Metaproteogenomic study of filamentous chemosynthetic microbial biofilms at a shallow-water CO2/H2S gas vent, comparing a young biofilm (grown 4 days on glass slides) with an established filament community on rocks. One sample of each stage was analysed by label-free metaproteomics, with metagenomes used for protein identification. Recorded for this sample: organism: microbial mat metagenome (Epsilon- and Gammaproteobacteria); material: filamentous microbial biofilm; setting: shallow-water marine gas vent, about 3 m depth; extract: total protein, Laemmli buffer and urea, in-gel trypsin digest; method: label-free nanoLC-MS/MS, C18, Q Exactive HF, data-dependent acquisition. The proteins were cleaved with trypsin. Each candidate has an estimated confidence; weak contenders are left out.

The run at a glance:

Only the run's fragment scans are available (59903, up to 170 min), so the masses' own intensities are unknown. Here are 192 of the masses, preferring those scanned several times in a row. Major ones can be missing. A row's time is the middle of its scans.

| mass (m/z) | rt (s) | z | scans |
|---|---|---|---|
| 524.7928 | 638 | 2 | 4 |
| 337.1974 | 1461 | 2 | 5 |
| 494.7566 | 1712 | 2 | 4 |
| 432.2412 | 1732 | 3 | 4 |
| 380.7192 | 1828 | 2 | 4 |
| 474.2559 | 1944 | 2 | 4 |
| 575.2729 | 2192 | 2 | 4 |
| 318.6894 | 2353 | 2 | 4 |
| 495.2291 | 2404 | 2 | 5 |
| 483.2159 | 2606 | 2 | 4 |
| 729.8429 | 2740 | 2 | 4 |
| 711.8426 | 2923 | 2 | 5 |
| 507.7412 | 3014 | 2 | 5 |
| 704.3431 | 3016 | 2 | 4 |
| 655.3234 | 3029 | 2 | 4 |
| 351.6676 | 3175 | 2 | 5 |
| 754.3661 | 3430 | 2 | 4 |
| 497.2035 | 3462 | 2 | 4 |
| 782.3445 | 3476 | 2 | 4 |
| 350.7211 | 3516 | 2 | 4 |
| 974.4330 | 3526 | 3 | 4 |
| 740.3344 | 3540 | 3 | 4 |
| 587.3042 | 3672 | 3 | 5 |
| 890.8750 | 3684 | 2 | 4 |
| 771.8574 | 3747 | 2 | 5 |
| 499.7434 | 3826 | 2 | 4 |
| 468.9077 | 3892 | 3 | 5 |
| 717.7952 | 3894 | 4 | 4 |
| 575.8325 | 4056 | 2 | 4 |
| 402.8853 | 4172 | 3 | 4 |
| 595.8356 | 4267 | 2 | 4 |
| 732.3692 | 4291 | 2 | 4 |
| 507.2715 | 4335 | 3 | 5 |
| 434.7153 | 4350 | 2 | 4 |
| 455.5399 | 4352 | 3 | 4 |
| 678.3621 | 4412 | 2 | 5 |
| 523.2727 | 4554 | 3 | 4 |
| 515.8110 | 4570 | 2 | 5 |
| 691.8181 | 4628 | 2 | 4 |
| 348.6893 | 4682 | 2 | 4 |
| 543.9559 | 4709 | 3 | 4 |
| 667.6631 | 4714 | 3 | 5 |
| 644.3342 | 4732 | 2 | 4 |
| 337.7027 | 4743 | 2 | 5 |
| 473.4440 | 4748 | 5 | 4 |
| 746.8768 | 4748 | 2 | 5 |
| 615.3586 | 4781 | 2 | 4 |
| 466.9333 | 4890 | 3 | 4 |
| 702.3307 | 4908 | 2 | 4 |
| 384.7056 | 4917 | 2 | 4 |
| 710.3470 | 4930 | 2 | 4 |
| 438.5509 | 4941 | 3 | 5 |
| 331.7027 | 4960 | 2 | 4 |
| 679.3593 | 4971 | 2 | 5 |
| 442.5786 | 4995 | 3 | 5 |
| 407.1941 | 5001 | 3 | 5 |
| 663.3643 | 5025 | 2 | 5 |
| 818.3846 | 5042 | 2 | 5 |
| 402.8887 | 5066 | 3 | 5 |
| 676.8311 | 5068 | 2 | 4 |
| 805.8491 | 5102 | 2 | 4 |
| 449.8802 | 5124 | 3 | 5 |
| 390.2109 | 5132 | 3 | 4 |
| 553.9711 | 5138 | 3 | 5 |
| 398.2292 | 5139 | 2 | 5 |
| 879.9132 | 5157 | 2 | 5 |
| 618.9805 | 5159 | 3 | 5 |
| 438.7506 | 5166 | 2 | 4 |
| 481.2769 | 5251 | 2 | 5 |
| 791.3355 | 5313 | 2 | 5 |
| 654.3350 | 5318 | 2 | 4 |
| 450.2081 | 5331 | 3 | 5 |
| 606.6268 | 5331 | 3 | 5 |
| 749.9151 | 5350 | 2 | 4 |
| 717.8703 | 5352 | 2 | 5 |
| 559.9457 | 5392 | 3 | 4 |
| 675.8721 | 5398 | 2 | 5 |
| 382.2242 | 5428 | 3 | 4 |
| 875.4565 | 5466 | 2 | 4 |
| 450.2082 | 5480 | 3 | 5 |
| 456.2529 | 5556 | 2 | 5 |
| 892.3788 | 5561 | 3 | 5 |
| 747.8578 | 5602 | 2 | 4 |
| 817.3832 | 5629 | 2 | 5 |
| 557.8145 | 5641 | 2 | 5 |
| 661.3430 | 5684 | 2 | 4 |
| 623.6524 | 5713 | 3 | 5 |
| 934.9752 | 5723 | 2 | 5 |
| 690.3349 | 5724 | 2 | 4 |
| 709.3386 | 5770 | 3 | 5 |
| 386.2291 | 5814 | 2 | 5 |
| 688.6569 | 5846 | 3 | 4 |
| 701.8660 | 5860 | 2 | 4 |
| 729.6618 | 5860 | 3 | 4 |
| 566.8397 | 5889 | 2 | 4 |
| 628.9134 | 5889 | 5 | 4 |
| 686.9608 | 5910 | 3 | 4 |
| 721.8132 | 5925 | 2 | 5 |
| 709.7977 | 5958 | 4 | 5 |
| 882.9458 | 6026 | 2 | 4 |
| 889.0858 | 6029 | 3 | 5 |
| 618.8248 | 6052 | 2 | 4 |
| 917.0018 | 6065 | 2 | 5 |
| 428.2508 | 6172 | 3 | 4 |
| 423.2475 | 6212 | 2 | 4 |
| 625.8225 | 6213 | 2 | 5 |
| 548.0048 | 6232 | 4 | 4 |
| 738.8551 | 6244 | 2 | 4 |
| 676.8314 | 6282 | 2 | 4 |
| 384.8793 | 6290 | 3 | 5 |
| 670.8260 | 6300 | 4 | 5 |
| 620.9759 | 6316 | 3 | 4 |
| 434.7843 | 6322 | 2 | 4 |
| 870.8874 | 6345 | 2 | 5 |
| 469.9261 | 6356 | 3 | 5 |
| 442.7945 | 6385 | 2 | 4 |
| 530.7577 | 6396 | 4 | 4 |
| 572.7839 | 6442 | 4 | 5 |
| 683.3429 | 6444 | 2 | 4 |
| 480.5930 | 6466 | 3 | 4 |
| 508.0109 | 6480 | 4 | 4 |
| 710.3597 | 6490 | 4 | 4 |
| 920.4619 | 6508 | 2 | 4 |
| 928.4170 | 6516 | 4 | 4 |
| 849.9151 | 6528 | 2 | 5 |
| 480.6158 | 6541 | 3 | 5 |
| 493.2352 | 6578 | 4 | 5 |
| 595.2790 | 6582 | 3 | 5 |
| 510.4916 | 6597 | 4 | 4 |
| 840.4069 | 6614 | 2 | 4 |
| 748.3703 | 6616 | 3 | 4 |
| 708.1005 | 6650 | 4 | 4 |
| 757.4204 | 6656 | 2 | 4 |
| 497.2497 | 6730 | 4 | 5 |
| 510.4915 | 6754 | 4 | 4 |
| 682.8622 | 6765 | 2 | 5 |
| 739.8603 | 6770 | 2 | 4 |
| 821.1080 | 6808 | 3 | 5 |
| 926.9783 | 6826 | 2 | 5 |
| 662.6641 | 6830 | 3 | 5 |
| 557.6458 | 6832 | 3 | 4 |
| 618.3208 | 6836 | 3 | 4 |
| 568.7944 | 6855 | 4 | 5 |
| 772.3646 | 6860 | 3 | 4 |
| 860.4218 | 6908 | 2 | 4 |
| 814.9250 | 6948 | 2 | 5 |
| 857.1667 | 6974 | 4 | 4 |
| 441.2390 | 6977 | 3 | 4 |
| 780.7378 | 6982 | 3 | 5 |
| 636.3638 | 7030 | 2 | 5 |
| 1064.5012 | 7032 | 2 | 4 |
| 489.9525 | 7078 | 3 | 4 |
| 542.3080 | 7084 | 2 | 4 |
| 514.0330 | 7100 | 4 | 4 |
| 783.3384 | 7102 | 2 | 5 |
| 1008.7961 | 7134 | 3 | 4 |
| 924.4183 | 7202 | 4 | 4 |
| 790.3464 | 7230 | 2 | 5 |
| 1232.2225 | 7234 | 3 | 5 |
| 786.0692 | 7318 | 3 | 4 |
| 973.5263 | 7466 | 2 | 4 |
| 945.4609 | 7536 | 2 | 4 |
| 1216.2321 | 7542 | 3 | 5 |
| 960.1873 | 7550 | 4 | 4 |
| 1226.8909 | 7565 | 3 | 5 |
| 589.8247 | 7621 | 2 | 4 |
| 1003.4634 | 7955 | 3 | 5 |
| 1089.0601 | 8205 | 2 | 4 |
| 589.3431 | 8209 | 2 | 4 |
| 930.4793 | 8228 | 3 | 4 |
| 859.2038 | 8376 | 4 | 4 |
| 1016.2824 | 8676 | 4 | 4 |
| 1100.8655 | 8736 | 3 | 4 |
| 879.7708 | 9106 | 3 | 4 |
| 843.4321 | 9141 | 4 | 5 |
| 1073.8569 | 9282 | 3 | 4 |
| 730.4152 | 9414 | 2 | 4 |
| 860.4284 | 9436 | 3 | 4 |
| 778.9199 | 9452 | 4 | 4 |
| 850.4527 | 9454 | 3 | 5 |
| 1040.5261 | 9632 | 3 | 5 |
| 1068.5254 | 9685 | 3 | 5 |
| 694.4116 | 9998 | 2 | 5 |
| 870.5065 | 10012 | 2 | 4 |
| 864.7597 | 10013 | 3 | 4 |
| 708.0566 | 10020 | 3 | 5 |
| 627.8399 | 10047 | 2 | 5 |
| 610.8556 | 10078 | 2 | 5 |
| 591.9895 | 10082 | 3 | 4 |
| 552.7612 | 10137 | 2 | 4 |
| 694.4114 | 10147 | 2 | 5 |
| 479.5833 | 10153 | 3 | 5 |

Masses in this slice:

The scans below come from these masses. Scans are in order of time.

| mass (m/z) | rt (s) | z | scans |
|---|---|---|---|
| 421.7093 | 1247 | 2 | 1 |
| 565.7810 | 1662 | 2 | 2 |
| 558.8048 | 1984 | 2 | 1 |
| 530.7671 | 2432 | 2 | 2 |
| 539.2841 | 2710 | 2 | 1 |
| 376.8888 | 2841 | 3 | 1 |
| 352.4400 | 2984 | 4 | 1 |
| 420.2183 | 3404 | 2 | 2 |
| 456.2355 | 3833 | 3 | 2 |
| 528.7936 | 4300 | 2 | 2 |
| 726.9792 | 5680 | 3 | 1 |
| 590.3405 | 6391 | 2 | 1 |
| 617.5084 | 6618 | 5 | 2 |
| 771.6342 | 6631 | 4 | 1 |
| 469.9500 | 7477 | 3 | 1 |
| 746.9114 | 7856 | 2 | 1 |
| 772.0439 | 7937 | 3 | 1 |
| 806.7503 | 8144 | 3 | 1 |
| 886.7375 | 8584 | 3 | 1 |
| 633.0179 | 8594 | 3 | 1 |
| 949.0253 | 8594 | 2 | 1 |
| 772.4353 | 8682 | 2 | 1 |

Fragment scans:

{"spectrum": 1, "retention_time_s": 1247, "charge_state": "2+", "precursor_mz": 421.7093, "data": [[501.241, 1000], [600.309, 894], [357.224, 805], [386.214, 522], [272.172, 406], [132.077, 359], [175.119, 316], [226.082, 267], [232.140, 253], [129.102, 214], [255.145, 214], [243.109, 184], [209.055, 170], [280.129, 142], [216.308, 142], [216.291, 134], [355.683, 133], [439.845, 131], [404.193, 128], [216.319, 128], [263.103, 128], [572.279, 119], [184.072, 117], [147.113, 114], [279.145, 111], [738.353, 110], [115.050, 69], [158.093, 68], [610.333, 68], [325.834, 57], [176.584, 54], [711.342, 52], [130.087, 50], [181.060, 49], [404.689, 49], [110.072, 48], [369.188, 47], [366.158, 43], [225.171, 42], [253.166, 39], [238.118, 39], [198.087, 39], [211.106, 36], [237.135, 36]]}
Possible sequences:
  NQVDNPR (prob. 0.99)
Matched peaks: 175.119 y1, 272.172 y2, 386.214 y3, 501.241 y4, 600.309 y5, 243.109 b2, 158.093 y1-NH3, 255.145 y2-NH3, 369.188 y3-NH3, 711.342 y6-NH3, 355.683 y6-H2O++, 226.082 b2-NH3

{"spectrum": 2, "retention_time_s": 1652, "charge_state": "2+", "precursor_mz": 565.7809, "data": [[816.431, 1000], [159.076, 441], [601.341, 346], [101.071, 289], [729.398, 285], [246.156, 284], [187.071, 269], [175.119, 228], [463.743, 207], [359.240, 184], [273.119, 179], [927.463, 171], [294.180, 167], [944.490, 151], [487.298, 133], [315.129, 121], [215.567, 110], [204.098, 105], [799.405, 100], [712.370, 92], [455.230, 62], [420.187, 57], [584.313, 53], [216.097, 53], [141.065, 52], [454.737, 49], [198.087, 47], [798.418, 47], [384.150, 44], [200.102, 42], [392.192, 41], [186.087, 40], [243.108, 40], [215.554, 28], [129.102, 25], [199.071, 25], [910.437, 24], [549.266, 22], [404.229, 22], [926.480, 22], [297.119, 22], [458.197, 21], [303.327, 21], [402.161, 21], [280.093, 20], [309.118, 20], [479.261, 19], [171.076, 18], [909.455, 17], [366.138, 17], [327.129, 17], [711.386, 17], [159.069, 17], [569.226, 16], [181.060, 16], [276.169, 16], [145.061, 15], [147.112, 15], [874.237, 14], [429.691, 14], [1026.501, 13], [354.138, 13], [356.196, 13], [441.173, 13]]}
Possible sequences:
  DAQSQNQIAR (prob. 0.99)
Matched peaks: 175.119 y1, 246.156 y2, 359.240 y3, 487.298 y4, 601.341 y5, 729.398 y6, 816.431 y7, 944.490 y8, 187.071 b2, 315.129 b3, 402.161 b4, 584.313 y5-NH3, 712.370 y6-NH3, 798.418 y7-H2O, 799.405 y7-NH3, 926.480 y8-H2O, 927.463 y8-NH3, 463.743 y8-H2O++, 297.119 b3-H2O, 384.150 b4-H2O, 159.076 a2, 198.087 int QS-H2O, 200.102 int AQ, 216.097 int QS, 243.108 int QN, 458.197 int QSQN, 101.071 imm. Q

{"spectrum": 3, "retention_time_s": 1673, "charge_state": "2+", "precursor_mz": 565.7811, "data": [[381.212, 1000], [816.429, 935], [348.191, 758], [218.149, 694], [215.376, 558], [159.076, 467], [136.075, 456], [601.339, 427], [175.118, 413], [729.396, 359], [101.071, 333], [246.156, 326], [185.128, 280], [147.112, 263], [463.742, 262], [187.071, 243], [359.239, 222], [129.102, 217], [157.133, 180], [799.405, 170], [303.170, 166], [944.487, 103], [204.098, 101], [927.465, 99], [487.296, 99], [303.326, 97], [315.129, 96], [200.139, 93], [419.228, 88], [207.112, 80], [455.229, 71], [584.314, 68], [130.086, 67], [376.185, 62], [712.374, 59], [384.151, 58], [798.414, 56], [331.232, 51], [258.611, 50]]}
Same precursor as scan 2 and at about the same time. Recurring here: that scan's y1, y2, y3, y4, y5, y6, y7 and y8.
Possible sequences:
  DAQSQNQIAR (prob. 0.99)
Matched peaks: 175.118 y1, 246.156 y2, 359.239 y3, 487.296 y4, 601.339 y5, 729.396 y6, 816.429 y7, 944.487 y8, 187.071 b2, 315.129 b3, 584.314 y5-NH3, 712.374 y6-NH3, 798.414 y7-H2O, 799.405 y7-NH3, 927.465 y8-NH3, 463.742 y8-H2O++, 384.151 b4-H2O, 159.076 a2, 157.133 int IA-CO, 185.128 int IA, 101.071 imm. Q

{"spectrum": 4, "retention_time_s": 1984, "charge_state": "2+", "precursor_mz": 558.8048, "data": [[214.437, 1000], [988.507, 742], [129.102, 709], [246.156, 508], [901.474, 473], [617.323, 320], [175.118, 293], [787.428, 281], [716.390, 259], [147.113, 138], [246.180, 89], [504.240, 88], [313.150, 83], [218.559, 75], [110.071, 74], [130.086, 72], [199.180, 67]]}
Possible sequences:
  KSNAVIEEAR (prob. 0.99)
Matched peaks: 175.118 y1, 246.156 y2, 504.240 y4, 617.323 y5, 716.390 y6, 787.428 y7, 901.474 y8, 988.507 y9, 313.150 b3-NH3

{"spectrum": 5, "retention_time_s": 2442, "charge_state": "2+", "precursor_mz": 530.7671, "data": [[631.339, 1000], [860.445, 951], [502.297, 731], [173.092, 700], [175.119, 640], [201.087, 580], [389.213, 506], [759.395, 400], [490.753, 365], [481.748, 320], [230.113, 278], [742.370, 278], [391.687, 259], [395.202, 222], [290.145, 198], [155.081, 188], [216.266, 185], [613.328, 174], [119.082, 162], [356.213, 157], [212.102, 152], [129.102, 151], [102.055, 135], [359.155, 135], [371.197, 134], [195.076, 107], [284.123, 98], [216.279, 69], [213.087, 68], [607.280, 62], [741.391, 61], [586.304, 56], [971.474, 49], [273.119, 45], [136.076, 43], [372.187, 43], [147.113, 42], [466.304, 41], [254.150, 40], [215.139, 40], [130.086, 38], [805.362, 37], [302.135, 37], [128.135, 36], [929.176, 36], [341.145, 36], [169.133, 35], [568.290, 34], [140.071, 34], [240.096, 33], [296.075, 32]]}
Possible sequences:
  AETQEIVDR (prob. 0.99)
Matched peaks: 175.119 y1, 290.145 y2, 389.213 y3, 502.297 y4, 631.339 y5, 759.395 y6, 860.445 y7, 201.087 b2, 302.135 b3, 273.119 y2-NH3, 372.187 y3-NH3, 613.328 y5-H2O, 741.391 y6-H2O, 742.370 y6-NH3, 971.474 y8-H2O, 284.123 b3-H2O, 173.092 a2, 212.102 int TQ-H2O, 230.113 int TQ, 341.145 int ETQ-H2O, 359.155 int ETQ, 102.055 imm. E

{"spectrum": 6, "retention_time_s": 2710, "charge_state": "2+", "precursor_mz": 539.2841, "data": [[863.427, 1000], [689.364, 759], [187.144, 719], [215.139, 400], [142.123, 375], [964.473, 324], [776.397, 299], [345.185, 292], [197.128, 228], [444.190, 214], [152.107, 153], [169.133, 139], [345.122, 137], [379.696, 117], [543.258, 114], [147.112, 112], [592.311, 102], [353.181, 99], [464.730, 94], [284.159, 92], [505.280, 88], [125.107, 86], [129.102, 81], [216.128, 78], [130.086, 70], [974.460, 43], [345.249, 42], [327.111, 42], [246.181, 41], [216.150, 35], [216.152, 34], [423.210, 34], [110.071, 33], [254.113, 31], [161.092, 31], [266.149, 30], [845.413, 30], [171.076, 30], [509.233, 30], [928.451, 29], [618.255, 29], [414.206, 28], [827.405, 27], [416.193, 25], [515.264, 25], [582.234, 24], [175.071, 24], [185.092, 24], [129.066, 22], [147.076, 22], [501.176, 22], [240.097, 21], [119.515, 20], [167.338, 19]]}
Possible sequences:
  LTSSPSC[Carbamidomethyl]VVK (prob. 0.99)
Matched peaks: 147.112 y1, 246.181 y2, 345.249 y3, 505.280 y4, 592.311 y5, 689.364 y6, 345.185 y6++, 776.397 y7, 863.427 y8, 964.473 y9, 215.139 b2, 129.102 y1-H2O, 130.086 y1-NH3, 379.696 y7-H2O++, 845.413 y8-H2O, 423.210 y8-H2O++, 197.128 b2-H2O, 284.159 b3-H2O, 187.144 a2, 147.076 int SS-CO, 175.071 int SS, 185.092 int SP, 327.111 int PSC[Carbamidomethyl]-H2O, 345.122 int PSC[Carbamidomethyl], 444.190 int PSC[Carbamidomethyl]V, 543.258 int PSC[Carbamidomethyl]VV

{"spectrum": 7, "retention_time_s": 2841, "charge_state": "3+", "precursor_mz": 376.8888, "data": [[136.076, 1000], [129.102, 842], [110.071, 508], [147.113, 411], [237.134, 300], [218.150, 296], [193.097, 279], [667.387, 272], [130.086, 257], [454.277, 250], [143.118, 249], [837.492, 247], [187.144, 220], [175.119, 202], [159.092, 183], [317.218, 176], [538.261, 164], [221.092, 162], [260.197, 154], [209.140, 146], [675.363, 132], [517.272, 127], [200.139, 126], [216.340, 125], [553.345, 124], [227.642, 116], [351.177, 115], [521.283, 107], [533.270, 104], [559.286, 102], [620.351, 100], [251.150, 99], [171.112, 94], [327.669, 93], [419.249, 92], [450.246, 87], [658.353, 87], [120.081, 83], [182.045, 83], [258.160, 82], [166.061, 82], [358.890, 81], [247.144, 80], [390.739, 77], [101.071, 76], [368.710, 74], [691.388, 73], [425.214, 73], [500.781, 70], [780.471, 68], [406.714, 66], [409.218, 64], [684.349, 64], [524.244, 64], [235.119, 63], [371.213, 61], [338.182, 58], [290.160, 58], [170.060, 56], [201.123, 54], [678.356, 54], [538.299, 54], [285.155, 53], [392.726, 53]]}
Possible sequences:
  KYGLNVHVAK (prob. 0.99)
Matched peaks: 147.113 y1, 218.150 y2, 317.218 y3, 454.277 y4, 227.642 y4++, 553.345 y5, 667.387 y6, 780.471 y7, 390.739 y7++, 837.492 y8, 419.249 y8++, 500.781 y9++, 129.102 y1-H2O, 130.086 y1-NH3, 200.139 y2-H2O, 201.123 y2-NH3, 559.286 b5-NH3, 658.353 b6-NH3, 371.213 precursor-NH3+++, 143.118 int GL-CO, 171.112 int GL, 193.097 int YG-CO, 209.140 int VH-CO, 221.092 int YG, 237.134 int VH, 285.155 int GLN, 351.177 int NVH, 450.246 int NVHV, 110.071 imm. H, 136.076 imm. Y

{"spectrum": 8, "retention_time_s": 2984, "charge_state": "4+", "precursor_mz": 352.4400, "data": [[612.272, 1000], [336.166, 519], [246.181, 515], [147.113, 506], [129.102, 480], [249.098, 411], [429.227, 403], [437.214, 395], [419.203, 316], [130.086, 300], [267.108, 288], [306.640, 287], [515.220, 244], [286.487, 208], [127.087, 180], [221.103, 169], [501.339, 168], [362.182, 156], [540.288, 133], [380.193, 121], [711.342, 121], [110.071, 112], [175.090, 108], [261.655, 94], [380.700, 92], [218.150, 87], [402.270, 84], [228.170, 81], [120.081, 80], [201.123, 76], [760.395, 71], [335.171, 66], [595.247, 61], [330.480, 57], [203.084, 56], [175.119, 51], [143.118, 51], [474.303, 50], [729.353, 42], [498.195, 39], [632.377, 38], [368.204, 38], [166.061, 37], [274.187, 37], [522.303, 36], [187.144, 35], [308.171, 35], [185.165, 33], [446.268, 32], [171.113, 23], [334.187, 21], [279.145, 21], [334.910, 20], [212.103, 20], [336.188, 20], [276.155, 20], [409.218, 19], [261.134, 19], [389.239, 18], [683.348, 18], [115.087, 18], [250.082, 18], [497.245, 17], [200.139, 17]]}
Possible sequences:
  EHLGLPNREDVK (prob. 0.85)
Matched peaks: 147.113 y1, 246.181 y2, 760.395 y6, 380.700 y6++, 429.227 y7++, 286.487 y7+++, 267.108 b2, 380.193 b3, 437.214 b4, 129.102 y1-H2O, 130.086 y1-NH3, 228.170 y2-H2O, 249.098 b2-H2O, 362.182 b3-H2O, 419.203 b4-H2O, 409.218 a4, 143.118 int LG-CO, 171.113 int LG, 212.103 int PN, 308.171 int HLG, 368.204 int PNR, 497.245 int PNRE, 515.220 int NRED, 612.272 int PNRED, 711.342 int PNREDV, 110.071 imm. H

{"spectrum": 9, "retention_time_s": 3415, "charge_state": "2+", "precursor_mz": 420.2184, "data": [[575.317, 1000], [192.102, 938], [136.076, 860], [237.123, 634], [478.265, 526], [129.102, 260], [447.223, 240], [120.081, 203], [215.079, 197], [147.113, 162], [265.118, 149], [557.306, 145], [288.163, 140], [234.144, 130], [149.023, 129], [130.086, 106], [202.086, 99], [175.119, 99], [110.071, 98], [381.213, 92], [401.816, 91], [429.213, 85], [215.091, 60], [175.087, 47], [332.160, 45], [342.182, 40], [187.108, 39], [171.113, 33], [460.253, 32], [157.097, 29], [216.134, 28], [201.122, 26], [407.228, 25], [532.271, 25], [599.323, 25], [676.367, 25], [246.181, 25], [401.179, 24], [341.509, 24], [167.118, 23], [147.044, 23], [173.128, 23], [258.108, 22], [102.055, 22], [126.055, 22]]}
Possible sequences:
  YTPPFSK (prob. 0.95)
Matched peaks: 147.113 y1, 234.144 y2, 381.213 y3, 478.265 y4, 575.317 y5, 288.163 y5++, 676.367 y6, 265.118 b2, 129.102 y1-H2O, 130.086 y1-NH3, 216.134 y2-H2O, 460.253 y4-H2O, 557.306 y5-H2O, 237.123 a2, 332.160 int PFS, 342.182 int PPF, 429.213 int PPFS, 120.081 imm. F, 136.076 imm. Y

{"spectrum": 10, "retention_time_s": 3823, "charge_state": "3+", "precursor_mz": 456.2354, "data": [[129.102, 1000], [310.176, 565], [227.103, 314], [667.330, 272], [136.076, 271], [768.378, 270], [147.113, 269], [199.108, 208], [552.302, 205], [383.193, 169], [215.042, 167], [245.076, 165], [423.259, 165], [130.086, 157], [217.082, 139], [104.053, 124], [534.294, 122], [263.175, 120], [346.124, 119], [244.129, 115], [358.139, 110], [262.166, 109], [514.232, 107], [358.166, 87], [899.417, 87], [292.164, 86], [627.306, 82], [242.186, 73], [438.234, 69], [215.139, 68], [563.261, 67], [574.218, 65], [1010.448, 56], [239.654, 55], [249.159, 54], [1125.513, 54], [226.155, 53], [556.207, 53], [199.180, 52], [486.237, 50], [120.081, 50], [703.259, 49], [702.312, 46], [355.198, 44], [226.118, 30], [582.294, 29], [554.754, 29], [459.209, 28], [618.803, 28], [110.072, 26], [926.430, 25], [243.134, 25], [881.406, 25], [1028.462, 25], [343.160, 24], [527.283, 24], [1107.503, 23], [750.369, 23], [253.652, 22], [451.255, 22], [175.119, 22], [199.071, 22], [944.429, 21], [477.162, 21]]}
Possible sequences:
  IKPEMTDEIYK (prob. 0.99)
Matched peaks: 147.113 y1, 310.176 y2, 423.259 y3, 552.302 y4, 667.330 y5, 768.378 y6, 899.417 y7, 1028.462 y8, 1125.513 y9, 563.261 y9++, 627.306 y10++, 242.186 b2, 944.429 b8, 129.102 y1-H2O, 130.086 y1-NH3, 292.164 y2-H2O, 534.294 y4-H2O, 750.369 y6-H2O, 881.406 y7-H2O, 1010.448 y8-H2O, 1107.503 y9-H2O, 451.255 b4-NH3, 582.294 b5-NH3, 926.430 b8-H2O, 199.071 int TD-H2O, 199.108 int PE-CO, 215.139 int EI-CO, 217.082 int TD, 226.155 int KP, 227.103 int PE, 243.134 int EI, 245.076 int DE, 346.124 int TDE, 355.198 int KPE, 459.209 int TDEI, 477.162 int EMTD, 486.237 int KPEM, 574.218 int PEMTD, 703.259 int PEMTDE, 104.053 imm. M, 136.076 imm. Y

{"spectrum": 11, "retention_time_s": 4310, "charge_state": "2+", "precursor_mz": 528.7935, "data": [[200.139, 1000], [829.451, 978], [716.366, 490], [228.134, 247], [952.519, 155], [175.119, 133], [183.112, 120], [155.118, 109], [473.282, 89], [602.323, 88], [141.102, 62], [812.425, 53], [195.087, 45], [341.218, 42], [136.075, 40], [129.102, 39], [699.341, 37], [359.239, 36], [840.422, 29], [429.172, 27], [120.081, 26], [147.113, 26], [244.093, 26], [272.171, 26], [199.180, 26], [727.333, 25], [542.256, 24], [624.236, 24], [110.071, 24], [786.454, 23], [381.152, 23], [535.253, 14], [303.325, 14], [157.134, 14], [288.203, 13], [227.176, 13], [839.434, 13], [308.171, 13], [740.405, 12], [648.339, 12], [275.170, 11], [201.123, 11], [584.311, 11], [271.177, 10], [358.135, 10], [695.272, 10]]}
Possible sequences:
  NILNENAIR (prob. 0.99)
Matched peaks: 175.119 y1, 288.203 y2, 359.239 y3, 473.282 y4, 602.323 y5, 716.366 y6, 829.451 y7, 228.134 b2, 341.218 b3, 271.177 y2-NH3, 699.341 y6-NH3, 812.425 y7-NH3, 200.139 a2, 199.180 int IL-CO, 227.176 int IL, 244.093 int NE, 358.135 int NEN, 429.172 int NENA

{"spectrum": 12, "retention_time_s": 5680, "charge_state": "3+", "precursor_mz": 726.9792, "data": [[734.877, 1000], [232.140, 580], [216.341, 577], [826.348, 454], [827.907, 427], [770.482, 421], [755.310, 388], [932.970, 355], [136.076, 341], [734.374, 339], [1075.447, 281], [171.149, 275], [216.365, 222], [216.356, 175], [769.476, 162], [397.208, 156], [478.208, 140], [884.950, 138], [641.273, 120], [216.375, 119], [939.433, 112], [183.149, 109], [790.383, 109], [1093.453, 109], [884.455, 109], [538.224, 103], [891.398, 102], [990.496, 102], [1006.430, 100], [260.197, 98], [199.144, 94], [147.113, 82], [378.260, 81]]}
Possible sequences:
  AFEHTAAYDSM[Oxidation]IANYMN[Deamidated]GR (prob. 0.99)
Matched peaks: 232.140 y2, 478.208 y4, 641.273 y5, 755.310 y6, 826.348 y7, 939.433 y8, 891.398 b8, 1006.430 b9, 1093.453 b10, 1075.447 b10-H2O, 538.224 b10-H2O++, 136.076 imm. Y

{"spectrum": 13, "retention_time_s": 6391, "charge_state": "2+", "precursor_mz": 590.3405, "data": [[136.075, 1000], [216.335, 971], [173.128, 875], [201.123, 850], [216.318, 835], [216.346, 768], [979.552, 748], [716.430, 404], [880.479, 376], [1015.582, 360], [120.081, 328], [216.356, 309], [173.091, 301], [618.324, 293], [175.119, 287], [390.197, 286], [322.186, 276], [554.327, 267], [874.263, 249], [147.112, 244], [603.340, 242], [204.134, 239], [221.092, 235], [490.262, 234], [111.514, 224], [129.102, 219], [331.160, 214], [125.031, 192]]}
Possible sequences: unidentified

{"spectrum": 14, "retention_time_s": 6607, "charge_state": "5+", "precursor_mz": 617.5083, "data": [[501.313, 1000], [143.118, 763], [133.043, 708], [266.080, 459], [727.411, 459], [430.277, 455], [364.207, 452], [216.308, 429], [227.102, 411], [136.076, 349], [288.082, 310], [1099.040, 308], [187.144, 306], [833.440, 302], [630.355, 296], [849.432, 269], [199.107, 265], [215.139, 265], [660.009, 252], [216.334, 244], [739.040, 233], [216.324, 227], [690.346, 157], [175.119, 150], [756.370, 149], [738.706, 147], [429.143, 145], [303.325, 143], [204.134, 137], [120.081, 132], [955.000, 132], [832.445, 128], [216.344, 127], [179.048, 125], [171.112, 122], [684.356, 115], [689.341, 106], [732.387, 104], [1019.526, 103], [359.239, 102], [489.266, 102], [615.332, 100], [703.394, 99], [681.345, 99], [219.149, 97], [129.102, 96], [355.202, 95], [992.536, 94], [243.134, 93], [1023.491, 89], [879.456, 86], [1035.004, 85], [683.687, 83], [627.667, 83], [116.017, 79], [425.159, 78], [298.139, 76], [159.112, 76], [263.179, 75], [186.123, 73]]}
Possible sequences:
  GISDLTDKKEILEEHSLC[Carbamidomethyl]AGC[Carbamidomethyl]PEAAALR (prob. 0.90)
Matched peaks: 175.119 y1, 359.239 y3, 430.277 y4, 501.313 y5, 630.355 y6, 727.411 y7, 364.207 y7++, 171.112 b2, 955.000 b17++, 1035.004 b18++, 690.346 b18+++, 1099.040 b20++, 355.202 y7-H2O++, 143.118 a2, 298.139 int PEA, 133.043 imm. C(cam)

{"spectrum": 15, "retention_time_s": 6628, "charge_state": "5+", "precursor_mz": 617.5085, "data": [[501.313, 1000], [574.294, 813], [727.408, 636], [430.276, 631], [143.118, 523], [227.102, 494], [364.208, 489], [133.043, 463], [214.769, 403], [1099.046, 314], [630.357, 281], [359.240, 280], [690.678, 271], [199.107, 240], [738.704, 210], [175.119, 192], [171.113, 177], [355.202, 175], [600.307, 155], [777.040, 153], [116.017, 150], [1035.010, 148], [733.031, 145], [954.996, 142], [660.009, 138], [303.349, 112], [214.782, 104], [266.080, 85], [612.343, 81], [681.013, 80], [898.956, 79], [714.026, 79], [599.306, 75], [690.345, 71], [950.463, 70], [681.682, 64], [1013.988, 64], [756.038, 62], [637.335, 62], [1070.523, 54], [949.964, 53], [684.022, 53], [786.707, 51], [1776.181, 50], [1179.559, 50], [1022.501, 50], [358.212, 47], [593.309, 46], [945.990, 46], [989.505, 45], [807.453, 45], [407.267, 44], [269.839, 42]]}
The same precursor as scan 14 and at about the same time. The peaks in common include scan 14's b20++, y1, y3, y4, y5, y6, y7 and y7++.
Possible sequences:
  GISDLTDKKEILEEHSLC[Carbamidomethyl]AGC[Carbamidomethyl]PEAAALR (prob. 0.90)
Matched peaks: 175.119 y1, 359.240 y3, 430.276 y4, 501.313 y5, 630.357 y6, 727.408 y7, 364.208 y7++, 171.113 b2, 599.306 b16+++, 954.996 b17++, 1035.010 b18++, 690.345 b18+++, 1070.523 b19++, 714.026 b19+++, 1099.046 b20++, 733.031 b20+++, 612.343 y6-H2O, 355.202 y7-H2O++, 945.990 b17-H2O++, 143.118 a2, 199.107 int PE-CO, 227.102 int PE, 133.043 imm. C(cam)

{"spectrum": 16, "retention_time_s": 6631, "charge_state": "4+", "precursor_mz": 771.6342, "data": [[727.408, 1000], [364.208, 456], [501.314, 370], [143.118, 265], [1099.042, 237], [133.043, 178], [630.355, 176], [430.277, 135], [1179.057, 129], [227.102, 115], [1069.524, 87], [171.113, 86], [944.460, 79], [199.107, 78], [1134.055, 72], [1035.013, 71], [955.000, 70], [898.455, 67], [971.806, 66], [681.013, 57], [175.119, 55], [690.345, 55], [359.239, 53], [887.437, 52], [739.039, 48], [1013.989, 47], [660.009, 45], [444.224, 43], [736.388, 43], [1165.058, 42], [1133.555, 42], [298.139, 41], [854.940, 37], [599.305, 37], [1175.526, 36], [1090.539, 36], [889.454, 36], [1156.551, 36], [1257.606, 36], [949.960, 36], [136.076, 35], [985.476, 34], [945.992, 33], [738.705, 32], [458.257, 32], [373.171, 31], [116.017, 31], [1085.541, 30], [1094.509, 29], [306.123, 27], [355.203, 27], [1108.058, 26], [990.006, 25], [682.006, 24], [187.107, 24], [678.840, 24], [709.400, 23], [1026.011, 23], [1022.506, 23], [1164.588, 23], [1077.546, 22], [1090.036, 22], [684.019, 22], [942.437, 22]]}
Same neutral mass as scan 15, at another charge and at about the same time. The peaks in common include scan 15's b20++, y1, y3, y4, y5, y6, y7 and y7++.
Possible sequences:
  GISDLTDKKEILEEHSLC[Carbamidomethyl]AGC[Carbamidomethyl]PEAAALR (prob. 0.99)
Matched peaks: 175.119 y1, 359.239 y3, 430.277 y4, 501.314 y5, 630.355 y6, 727.408 y7, 364.208 y7++, 887.437 y8, 444.224 y8++, 944.460 y9, 1175.526 y11, 942.437 y17++, 971.806 y26+++, 171.113 b2, 373.171 b4, 854.940 b15++, 898.455 b16++, 599.305 b16+++, 955.000 b17++, 1035.013 b18++, 690.345 b18+++, 1099.042 b20++, 1179.057 b21++, 709.400 y7-H2O, 355.203 y7-H2O++, 889.454 b16-H2O++, 945.992 b17-H2O++, 1026.011 b18-H2O++, 1090.036 b20-H2O++, 1090.539 b20-NH3++, 143.118 a2, 199.107 int PE-CO, 227.102 int PE, 298.139 int PEA, 458.257 int LTDK, 133.043 imm. C(cam)

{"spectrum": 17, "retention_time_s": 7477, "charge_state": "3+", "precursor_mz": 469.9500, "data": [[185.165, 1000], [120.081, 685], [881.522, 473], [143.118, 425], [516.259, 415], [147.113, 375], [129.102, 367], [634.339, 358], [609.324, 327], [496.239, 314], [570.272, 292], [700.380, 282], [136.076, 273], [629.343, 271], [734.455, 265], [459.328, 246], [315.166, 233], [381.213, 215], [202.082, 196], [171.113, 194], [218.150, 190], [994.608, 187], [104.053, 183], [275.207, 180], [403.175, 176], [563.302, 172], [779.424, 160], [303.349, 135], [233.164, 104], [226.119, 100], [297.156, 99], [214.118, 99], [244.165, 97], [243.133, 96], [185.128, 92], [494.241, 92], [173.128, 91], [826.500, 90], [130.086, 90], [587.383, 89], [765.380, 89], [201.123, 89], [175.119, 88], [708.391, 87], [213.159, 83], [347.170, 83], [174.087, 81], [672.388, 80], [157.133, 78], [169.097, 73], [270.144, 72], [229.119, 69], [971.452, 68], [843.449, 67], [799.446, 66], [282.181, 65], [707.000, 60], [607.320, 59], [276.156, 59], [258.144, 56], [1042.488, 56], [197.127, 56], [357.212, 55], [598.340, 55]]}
Possible sequences:
  LVNSLFFQAIKK (prob. 0.80)
  LVNSLFFQALKK (prob. 0.20)
Matched peaks (top candidate): 147.113 y1, 275.207 y2, 459.328 y4, 587.383 y5, 734.455 y6, 881.522 y7, 994.608 y8, 598.340 y10++, 213.159 b2, 129.102 y1-H2O, 130.086 y1-NH3, 185.165 a2, 297.156 int NSL-H2O, 315.166 int NSL, 347.170 int FQA, 494.241 int FFQA, 120.081 imm. F

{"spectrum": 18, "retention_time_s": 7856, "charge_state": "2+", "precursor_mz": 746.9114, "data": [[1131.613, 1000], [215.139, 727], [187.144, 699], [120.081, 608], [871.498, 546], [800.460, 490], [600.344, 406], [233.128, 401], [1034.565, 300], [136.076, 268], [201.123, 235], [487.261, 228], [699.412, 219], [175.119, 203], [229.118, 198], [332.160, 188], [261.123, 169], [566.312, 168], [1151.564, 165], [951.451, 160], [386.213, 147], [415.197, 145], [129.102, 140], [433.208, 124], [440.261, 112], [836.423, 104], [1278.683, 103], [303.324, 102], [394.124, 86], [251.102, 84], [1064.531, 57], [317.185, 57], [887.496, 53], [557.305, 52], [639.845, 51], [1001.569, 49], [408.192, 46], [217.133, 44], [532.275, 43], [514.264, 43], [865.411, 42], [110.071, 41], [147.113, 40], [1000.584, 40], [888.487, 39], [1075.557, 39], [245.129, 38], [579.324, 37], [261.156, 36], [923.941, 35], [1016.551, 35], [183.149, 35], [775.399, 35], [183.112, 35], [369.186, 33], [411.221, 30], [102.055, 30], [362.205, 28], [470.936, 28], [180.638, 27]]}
Possible sequences:
  TLFPYATVITPNR (prob. 0.85)
  TLFPYATLVTPNR (prob. 0.10)
Matched peaks (top candidate): 175.119 y1, 386.213 y3, 487.261 y4, 600.344 y5, 699.412 y6, 800.460 y7, 871.498 y8, 1034.565 y9, 1131.613 y10, 566.312 y10++, 1278.683 y11, 639.845 y11++, 215.139 b2, 362.205 b3, 369.186 y3-NH3, 1016.551 y9-H2O, 557.305 y10-H2O++, 187.144 a2, 183.112 int TV-H2O, 201.123 int TV, 217.133 int FP-CO, 233.128 int PY-CO, 245.129 int FP, 261.123 int PY, 332.160 int PYA, 408.192 int FPY, 433.208 int PYAT, 532.275 int PYATV, 120.081 imm. F, 136.076 imm. Y

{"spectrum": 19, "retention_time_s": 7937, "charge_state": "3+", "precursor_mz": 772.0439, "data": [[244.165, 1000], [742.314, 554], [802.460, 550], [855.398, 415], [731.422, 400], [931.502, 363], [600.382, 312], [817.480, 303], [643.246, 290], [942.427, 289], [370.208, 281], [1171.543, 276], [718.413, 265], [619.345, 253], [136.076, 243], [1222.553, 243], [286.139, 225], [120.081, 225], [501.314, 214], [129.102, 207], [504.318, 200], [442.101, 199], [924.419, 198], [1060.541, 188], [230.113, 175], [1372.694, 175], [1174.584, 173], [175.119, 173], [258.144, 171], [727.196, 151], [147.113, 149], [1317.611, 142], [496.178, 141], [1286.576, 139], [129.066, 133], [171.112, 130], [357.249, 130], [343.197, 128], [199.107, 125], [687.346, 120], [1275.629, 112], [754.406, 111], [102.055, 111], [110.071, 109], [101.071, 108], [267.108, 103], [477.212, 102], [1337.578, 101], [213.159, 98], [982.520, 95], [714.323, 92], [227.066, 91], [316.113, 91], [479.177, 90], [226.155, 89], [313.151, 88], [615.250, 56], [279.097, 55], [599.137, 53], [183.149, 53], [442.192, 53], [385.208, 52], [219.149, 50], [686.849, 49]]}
Possible sequences:
  HENDFVLSPTNEEAMVNLVR (prob. 0.99)
Matched peaks: 175.119 y1, 501.314 y4, 600.382 y5, 731.422 y6, 802.460 y7, 931.502 y8, 1060.541 y9, 1174.584 y10, 1275.629 y11, 1372.694 y12, 686.849 y12++, 267.108 b2, 496.178 b4, 643.246 b5, 742.314 b6, 855.398 b7, 942.427 b8, 924.419 b8-H2O, 615.250 a5, 714.323 a6, 171.112 int PT-CO, 199.107 int PT, 213.159 int VL, 286.139 int SPT, 313.151 int PTN, 442.192 int PTNE, 102.055 imm. E, 110.071 imm. H, 120.081 imm. F

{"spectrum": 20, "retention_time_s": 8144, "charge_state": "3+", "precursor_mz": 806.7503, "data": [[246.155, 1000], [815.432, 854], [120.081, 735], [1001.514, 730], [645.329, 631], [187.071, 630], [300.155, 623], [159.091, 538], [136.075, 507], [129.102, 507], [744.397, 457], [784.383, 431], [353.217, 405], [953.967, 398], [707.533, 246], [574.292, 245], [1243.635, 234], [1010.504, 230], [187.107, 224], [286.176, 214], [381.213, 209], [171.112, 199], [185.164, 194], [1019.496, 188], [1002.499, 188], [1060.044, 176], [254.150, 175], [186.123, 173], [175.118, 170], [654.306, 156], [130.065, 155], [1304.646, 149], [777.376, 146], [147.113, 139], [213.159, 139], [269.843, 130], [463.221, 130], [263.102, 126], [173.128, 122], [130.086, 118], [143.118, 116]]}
Possible sequences:
  EGIVLYDAEGKELWAVANVDAR (prob. 0.99)
Matched peaks: 175.118 y1, 246.155 y2, 574.292 y5, 645.329 y6, 744.397 y7, 815.432 y8, 1001.514 y9, 1243.635 y11, 953.967 y17++, 1010.504 y18++, 1060.044 y19++, 187.071 b2, 300.155 b3, 1304.646 b12, 381.213 b4-H2O, 143.118 int GI-CO, 171.112 int GI, 185.164 int IV-CO, 186.123 int GK, 213.159 int IV, 136.075 imm. Y, 159.091 imm. W

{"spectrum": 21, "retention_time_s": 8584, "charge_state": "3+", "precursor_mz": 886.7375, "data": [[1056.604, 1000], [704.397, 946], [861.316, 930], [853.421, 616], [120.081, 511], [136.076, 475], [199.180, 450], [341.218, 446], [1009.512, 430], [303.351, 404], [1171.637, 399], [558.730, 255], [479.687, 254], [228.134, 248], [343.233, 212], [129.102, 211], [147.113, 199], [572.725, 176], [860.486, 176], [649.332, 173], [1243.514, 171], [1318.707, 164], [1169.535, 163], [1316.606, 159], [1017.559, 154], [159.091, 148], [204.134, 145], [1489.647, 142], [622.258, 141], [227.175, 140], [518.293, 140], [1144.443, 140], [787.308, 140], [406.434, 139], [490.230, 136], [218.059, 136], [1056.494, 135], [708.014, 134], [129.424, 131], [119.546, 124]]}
Possible sequences:
  RC[Carbamidomethyl]DADENPWVVFC[Carbamidomethyl]GVGFMGQSVK (prob. 0.99)
Matched peaks: 147.113 y1, 518.293 y5, 649.332 y6, 853.421 y8, 1009.512 y10, 1169.535 y11, 1316.606 y12, 861.316 b7, 479.687 b8++, 1144.443 b9, 572.725 b9++, 1243.514 b10, 622.258 b10++, 1489.647 b12, 129.102 y1-H2O, 120.081 imm. F, 159.091 imm. W

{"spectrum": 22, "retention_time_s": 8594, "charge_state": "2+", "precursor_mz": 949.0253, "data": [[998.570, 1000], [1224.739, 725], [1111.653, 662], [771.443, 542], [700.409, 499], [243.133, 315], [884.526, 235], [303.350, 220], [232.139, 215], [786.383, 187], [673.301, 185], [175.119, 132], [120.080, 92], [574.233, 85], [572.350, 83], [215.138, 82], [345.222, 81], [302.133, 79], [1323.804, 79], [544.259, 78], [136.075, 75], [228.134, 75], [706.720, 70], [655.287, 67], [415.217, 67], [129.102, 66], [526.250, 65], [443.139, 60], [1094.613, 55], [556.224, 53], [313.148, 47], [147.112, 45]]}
Possible sequences:
  LEQ[Deamidated]SDVLINLAGANIIGR (prob. 0.95)
Matched peaks: 175.119 y1, 232.139 y2, 345.222 y3, 572.350 y5, 700.409 y7, 771.443 y8, 884.526 y9, 998.570 y10, 1111.653 y11, 1224.739 y12, 1323.804 y13, 243.133 b2, 574.233 b5, 673.301 b6, 786.383 b7, 556.224 b5-H2O, 655.287 b6-H2O, 215.138 a2, 228.134 int IN, 302.133 int SDV, 415.217 int SDVL

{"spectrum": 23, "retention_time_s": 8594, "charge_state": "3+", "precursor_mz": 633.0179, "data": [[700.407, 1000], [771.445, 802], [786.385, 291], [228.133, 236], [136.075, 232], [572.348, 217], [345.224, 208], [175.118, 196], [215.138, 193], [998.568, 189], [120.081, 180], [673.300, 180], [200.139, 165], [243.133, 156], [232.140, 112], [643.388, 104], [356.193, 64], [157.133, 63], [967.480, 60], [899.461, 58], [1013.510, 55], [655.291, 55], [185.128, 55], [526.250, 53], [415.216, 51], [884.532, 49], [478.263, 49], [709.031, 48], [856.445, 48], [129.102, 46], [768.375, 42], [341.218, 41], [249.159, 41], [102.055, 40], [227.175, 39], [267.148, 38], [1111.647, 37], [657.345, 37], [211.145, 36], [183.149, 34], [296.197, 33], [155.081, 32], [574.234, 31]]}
The same neutral mass as scan 22, in a different charge state and at about the same time. The peaks in common include scan 22's y2, y3, y5, y7, y8, y9, y10 and y11.
Possible sequences:
  LEQ[Deamidated]SDVLINLAGANIIGR (prob. 0.95)
Matched peaks: 175.118 y1, 232.140 y2, 345.224 y3, 572.348 y5, 643.388 y6, 700.407 y7, 771.445 y8, 884.532 y9, 998.568 y10, 1111.647 y11, 243.133 b2, 574.234 b5, 673.300 b6, 786.385 b7, 899.461 b8, 1013.510 b9, 655.291 b6-H2O, 768.375 b7-H2O, 215.138 a2, 157.133 int LA-CO, 185.128 int LA, 200.139 int IN-CO, 227.175 int LI, 228.133 int IN, 341.218 int LIN, 356.193 int NLAG, 415.216 int SDVL, 102.055 imm. E

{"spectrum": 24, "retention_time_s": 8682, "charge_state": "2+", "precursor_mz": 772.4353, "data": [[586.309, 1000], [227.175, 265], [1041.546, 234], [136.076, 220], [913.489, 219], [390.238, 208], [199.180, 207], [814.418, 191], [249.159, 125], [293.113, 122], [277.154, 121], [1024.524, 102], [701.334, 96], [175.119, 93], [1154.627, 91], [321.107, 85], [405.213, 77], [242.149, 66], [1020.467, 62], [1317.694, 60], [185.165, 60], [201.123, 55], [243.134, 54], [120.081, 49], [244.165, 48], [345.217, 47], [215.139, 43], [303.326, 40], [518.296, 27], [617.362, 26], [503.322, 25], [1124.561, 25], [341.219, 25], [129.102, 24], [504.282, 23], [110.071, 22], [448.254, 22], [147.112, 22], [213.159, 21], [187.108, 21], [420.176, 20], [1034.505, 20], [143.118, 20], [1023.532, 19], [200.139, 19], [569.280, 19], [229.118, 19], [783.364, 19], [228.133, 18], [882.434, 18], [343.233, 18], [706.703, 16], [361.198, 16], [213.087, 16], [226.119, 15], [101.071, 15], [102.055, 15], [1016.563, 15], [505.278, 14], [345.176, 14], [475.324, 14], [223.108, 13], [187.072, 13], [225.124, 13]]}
Possible sequences:
  ILYLQVLDPQWR (prob. 0.99)
Matched peaks: 175.119 y1, 361.198 y2, 586.309 y4, 701.334 y5, 814.418 y6, 913.489 y7, 1041.546 y8, 1154.627 y9, 1317.694 y10, 227.175 b2, 390.238 b3, 503.322 b4, 569.280 y4-NH3, 1023.532 y8-H2O, 1024.524 y8-NH3, 199.180 a2, 475.324 a4, 185.165 int VL-CO, 200.139 int QV-CO, 201.123 int LD-CO, 213.087 int DP, 213.159 int VL, 226.119 int PQ, 228.133 int QV, 229.118 int LD, 242.149 int LQ, 249.159 int LY-CO, 277.154 int LY, 341.219 int LQV, 405.213 int YLQ, 504.282 int YLQV, 518.296 int LYLQ, 101.071 imm. Q, 136.076 imm. Y

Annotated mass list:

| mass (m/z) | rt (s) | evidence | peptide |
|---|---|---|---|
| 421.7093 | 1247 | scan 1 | NQVDNPR |
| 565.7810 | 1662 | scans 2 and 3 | DAQSQNQIAR |
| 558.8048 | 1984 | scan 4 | KSNAVIEEAR |
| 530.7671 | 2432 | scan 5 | AETQEIVDR |
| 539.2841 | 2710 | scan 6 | LTSSPSC[Carbamidomethyl]VVK |
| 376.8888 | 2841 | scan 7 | KYGLNVHVAK |
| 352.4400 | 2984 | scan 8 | EHLGLPNREDVK |
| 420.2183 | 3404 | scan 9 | YTPPFSK |
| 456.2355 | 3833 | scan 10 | IKPEMTDEIYK |
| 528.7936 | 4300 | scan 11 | NILNENAIR |
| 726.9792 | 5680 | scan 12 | AFEHTAAYDSM[Oxidation]IANYMN[Deamidated]GR |
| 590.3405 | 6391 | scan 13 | unassigned |
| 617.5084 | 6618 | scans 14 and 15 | GISDLTDKKEILEEHSLC[Carbamidomethyl]AGC[Carbamidomethyl]PEAAALR |
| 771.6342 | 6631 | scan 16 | GISDLTDKKEILEEHSLC[Carbamidomethyl]AGC[Carbamidomethyl]PEAAALR |
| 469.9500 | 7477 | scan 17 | LVNSLFFQAIKK (I or L uncertain) |
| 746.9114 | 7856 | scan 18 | TLFPYATVITPNR |
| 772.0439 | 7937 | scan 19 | HENDFVLSPTNEEAMVNLVR |
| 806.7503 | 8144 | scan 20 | EGIVLYDAEGKELWAVANVDAR |
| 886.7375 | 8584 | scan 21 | RC[Carbamidomethyl]DADENPWVVFC[Carbamidomethyl]GVGFMGQSVK |
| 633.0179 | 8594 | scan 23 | LEQ[Deamidated]SDVLINLAGANIIGR |
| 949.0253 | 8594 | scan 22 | LEQ[Deamidated]SDVLINLAGANIIGR |
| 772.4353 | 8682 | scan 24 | ILYLQVLDPQWR |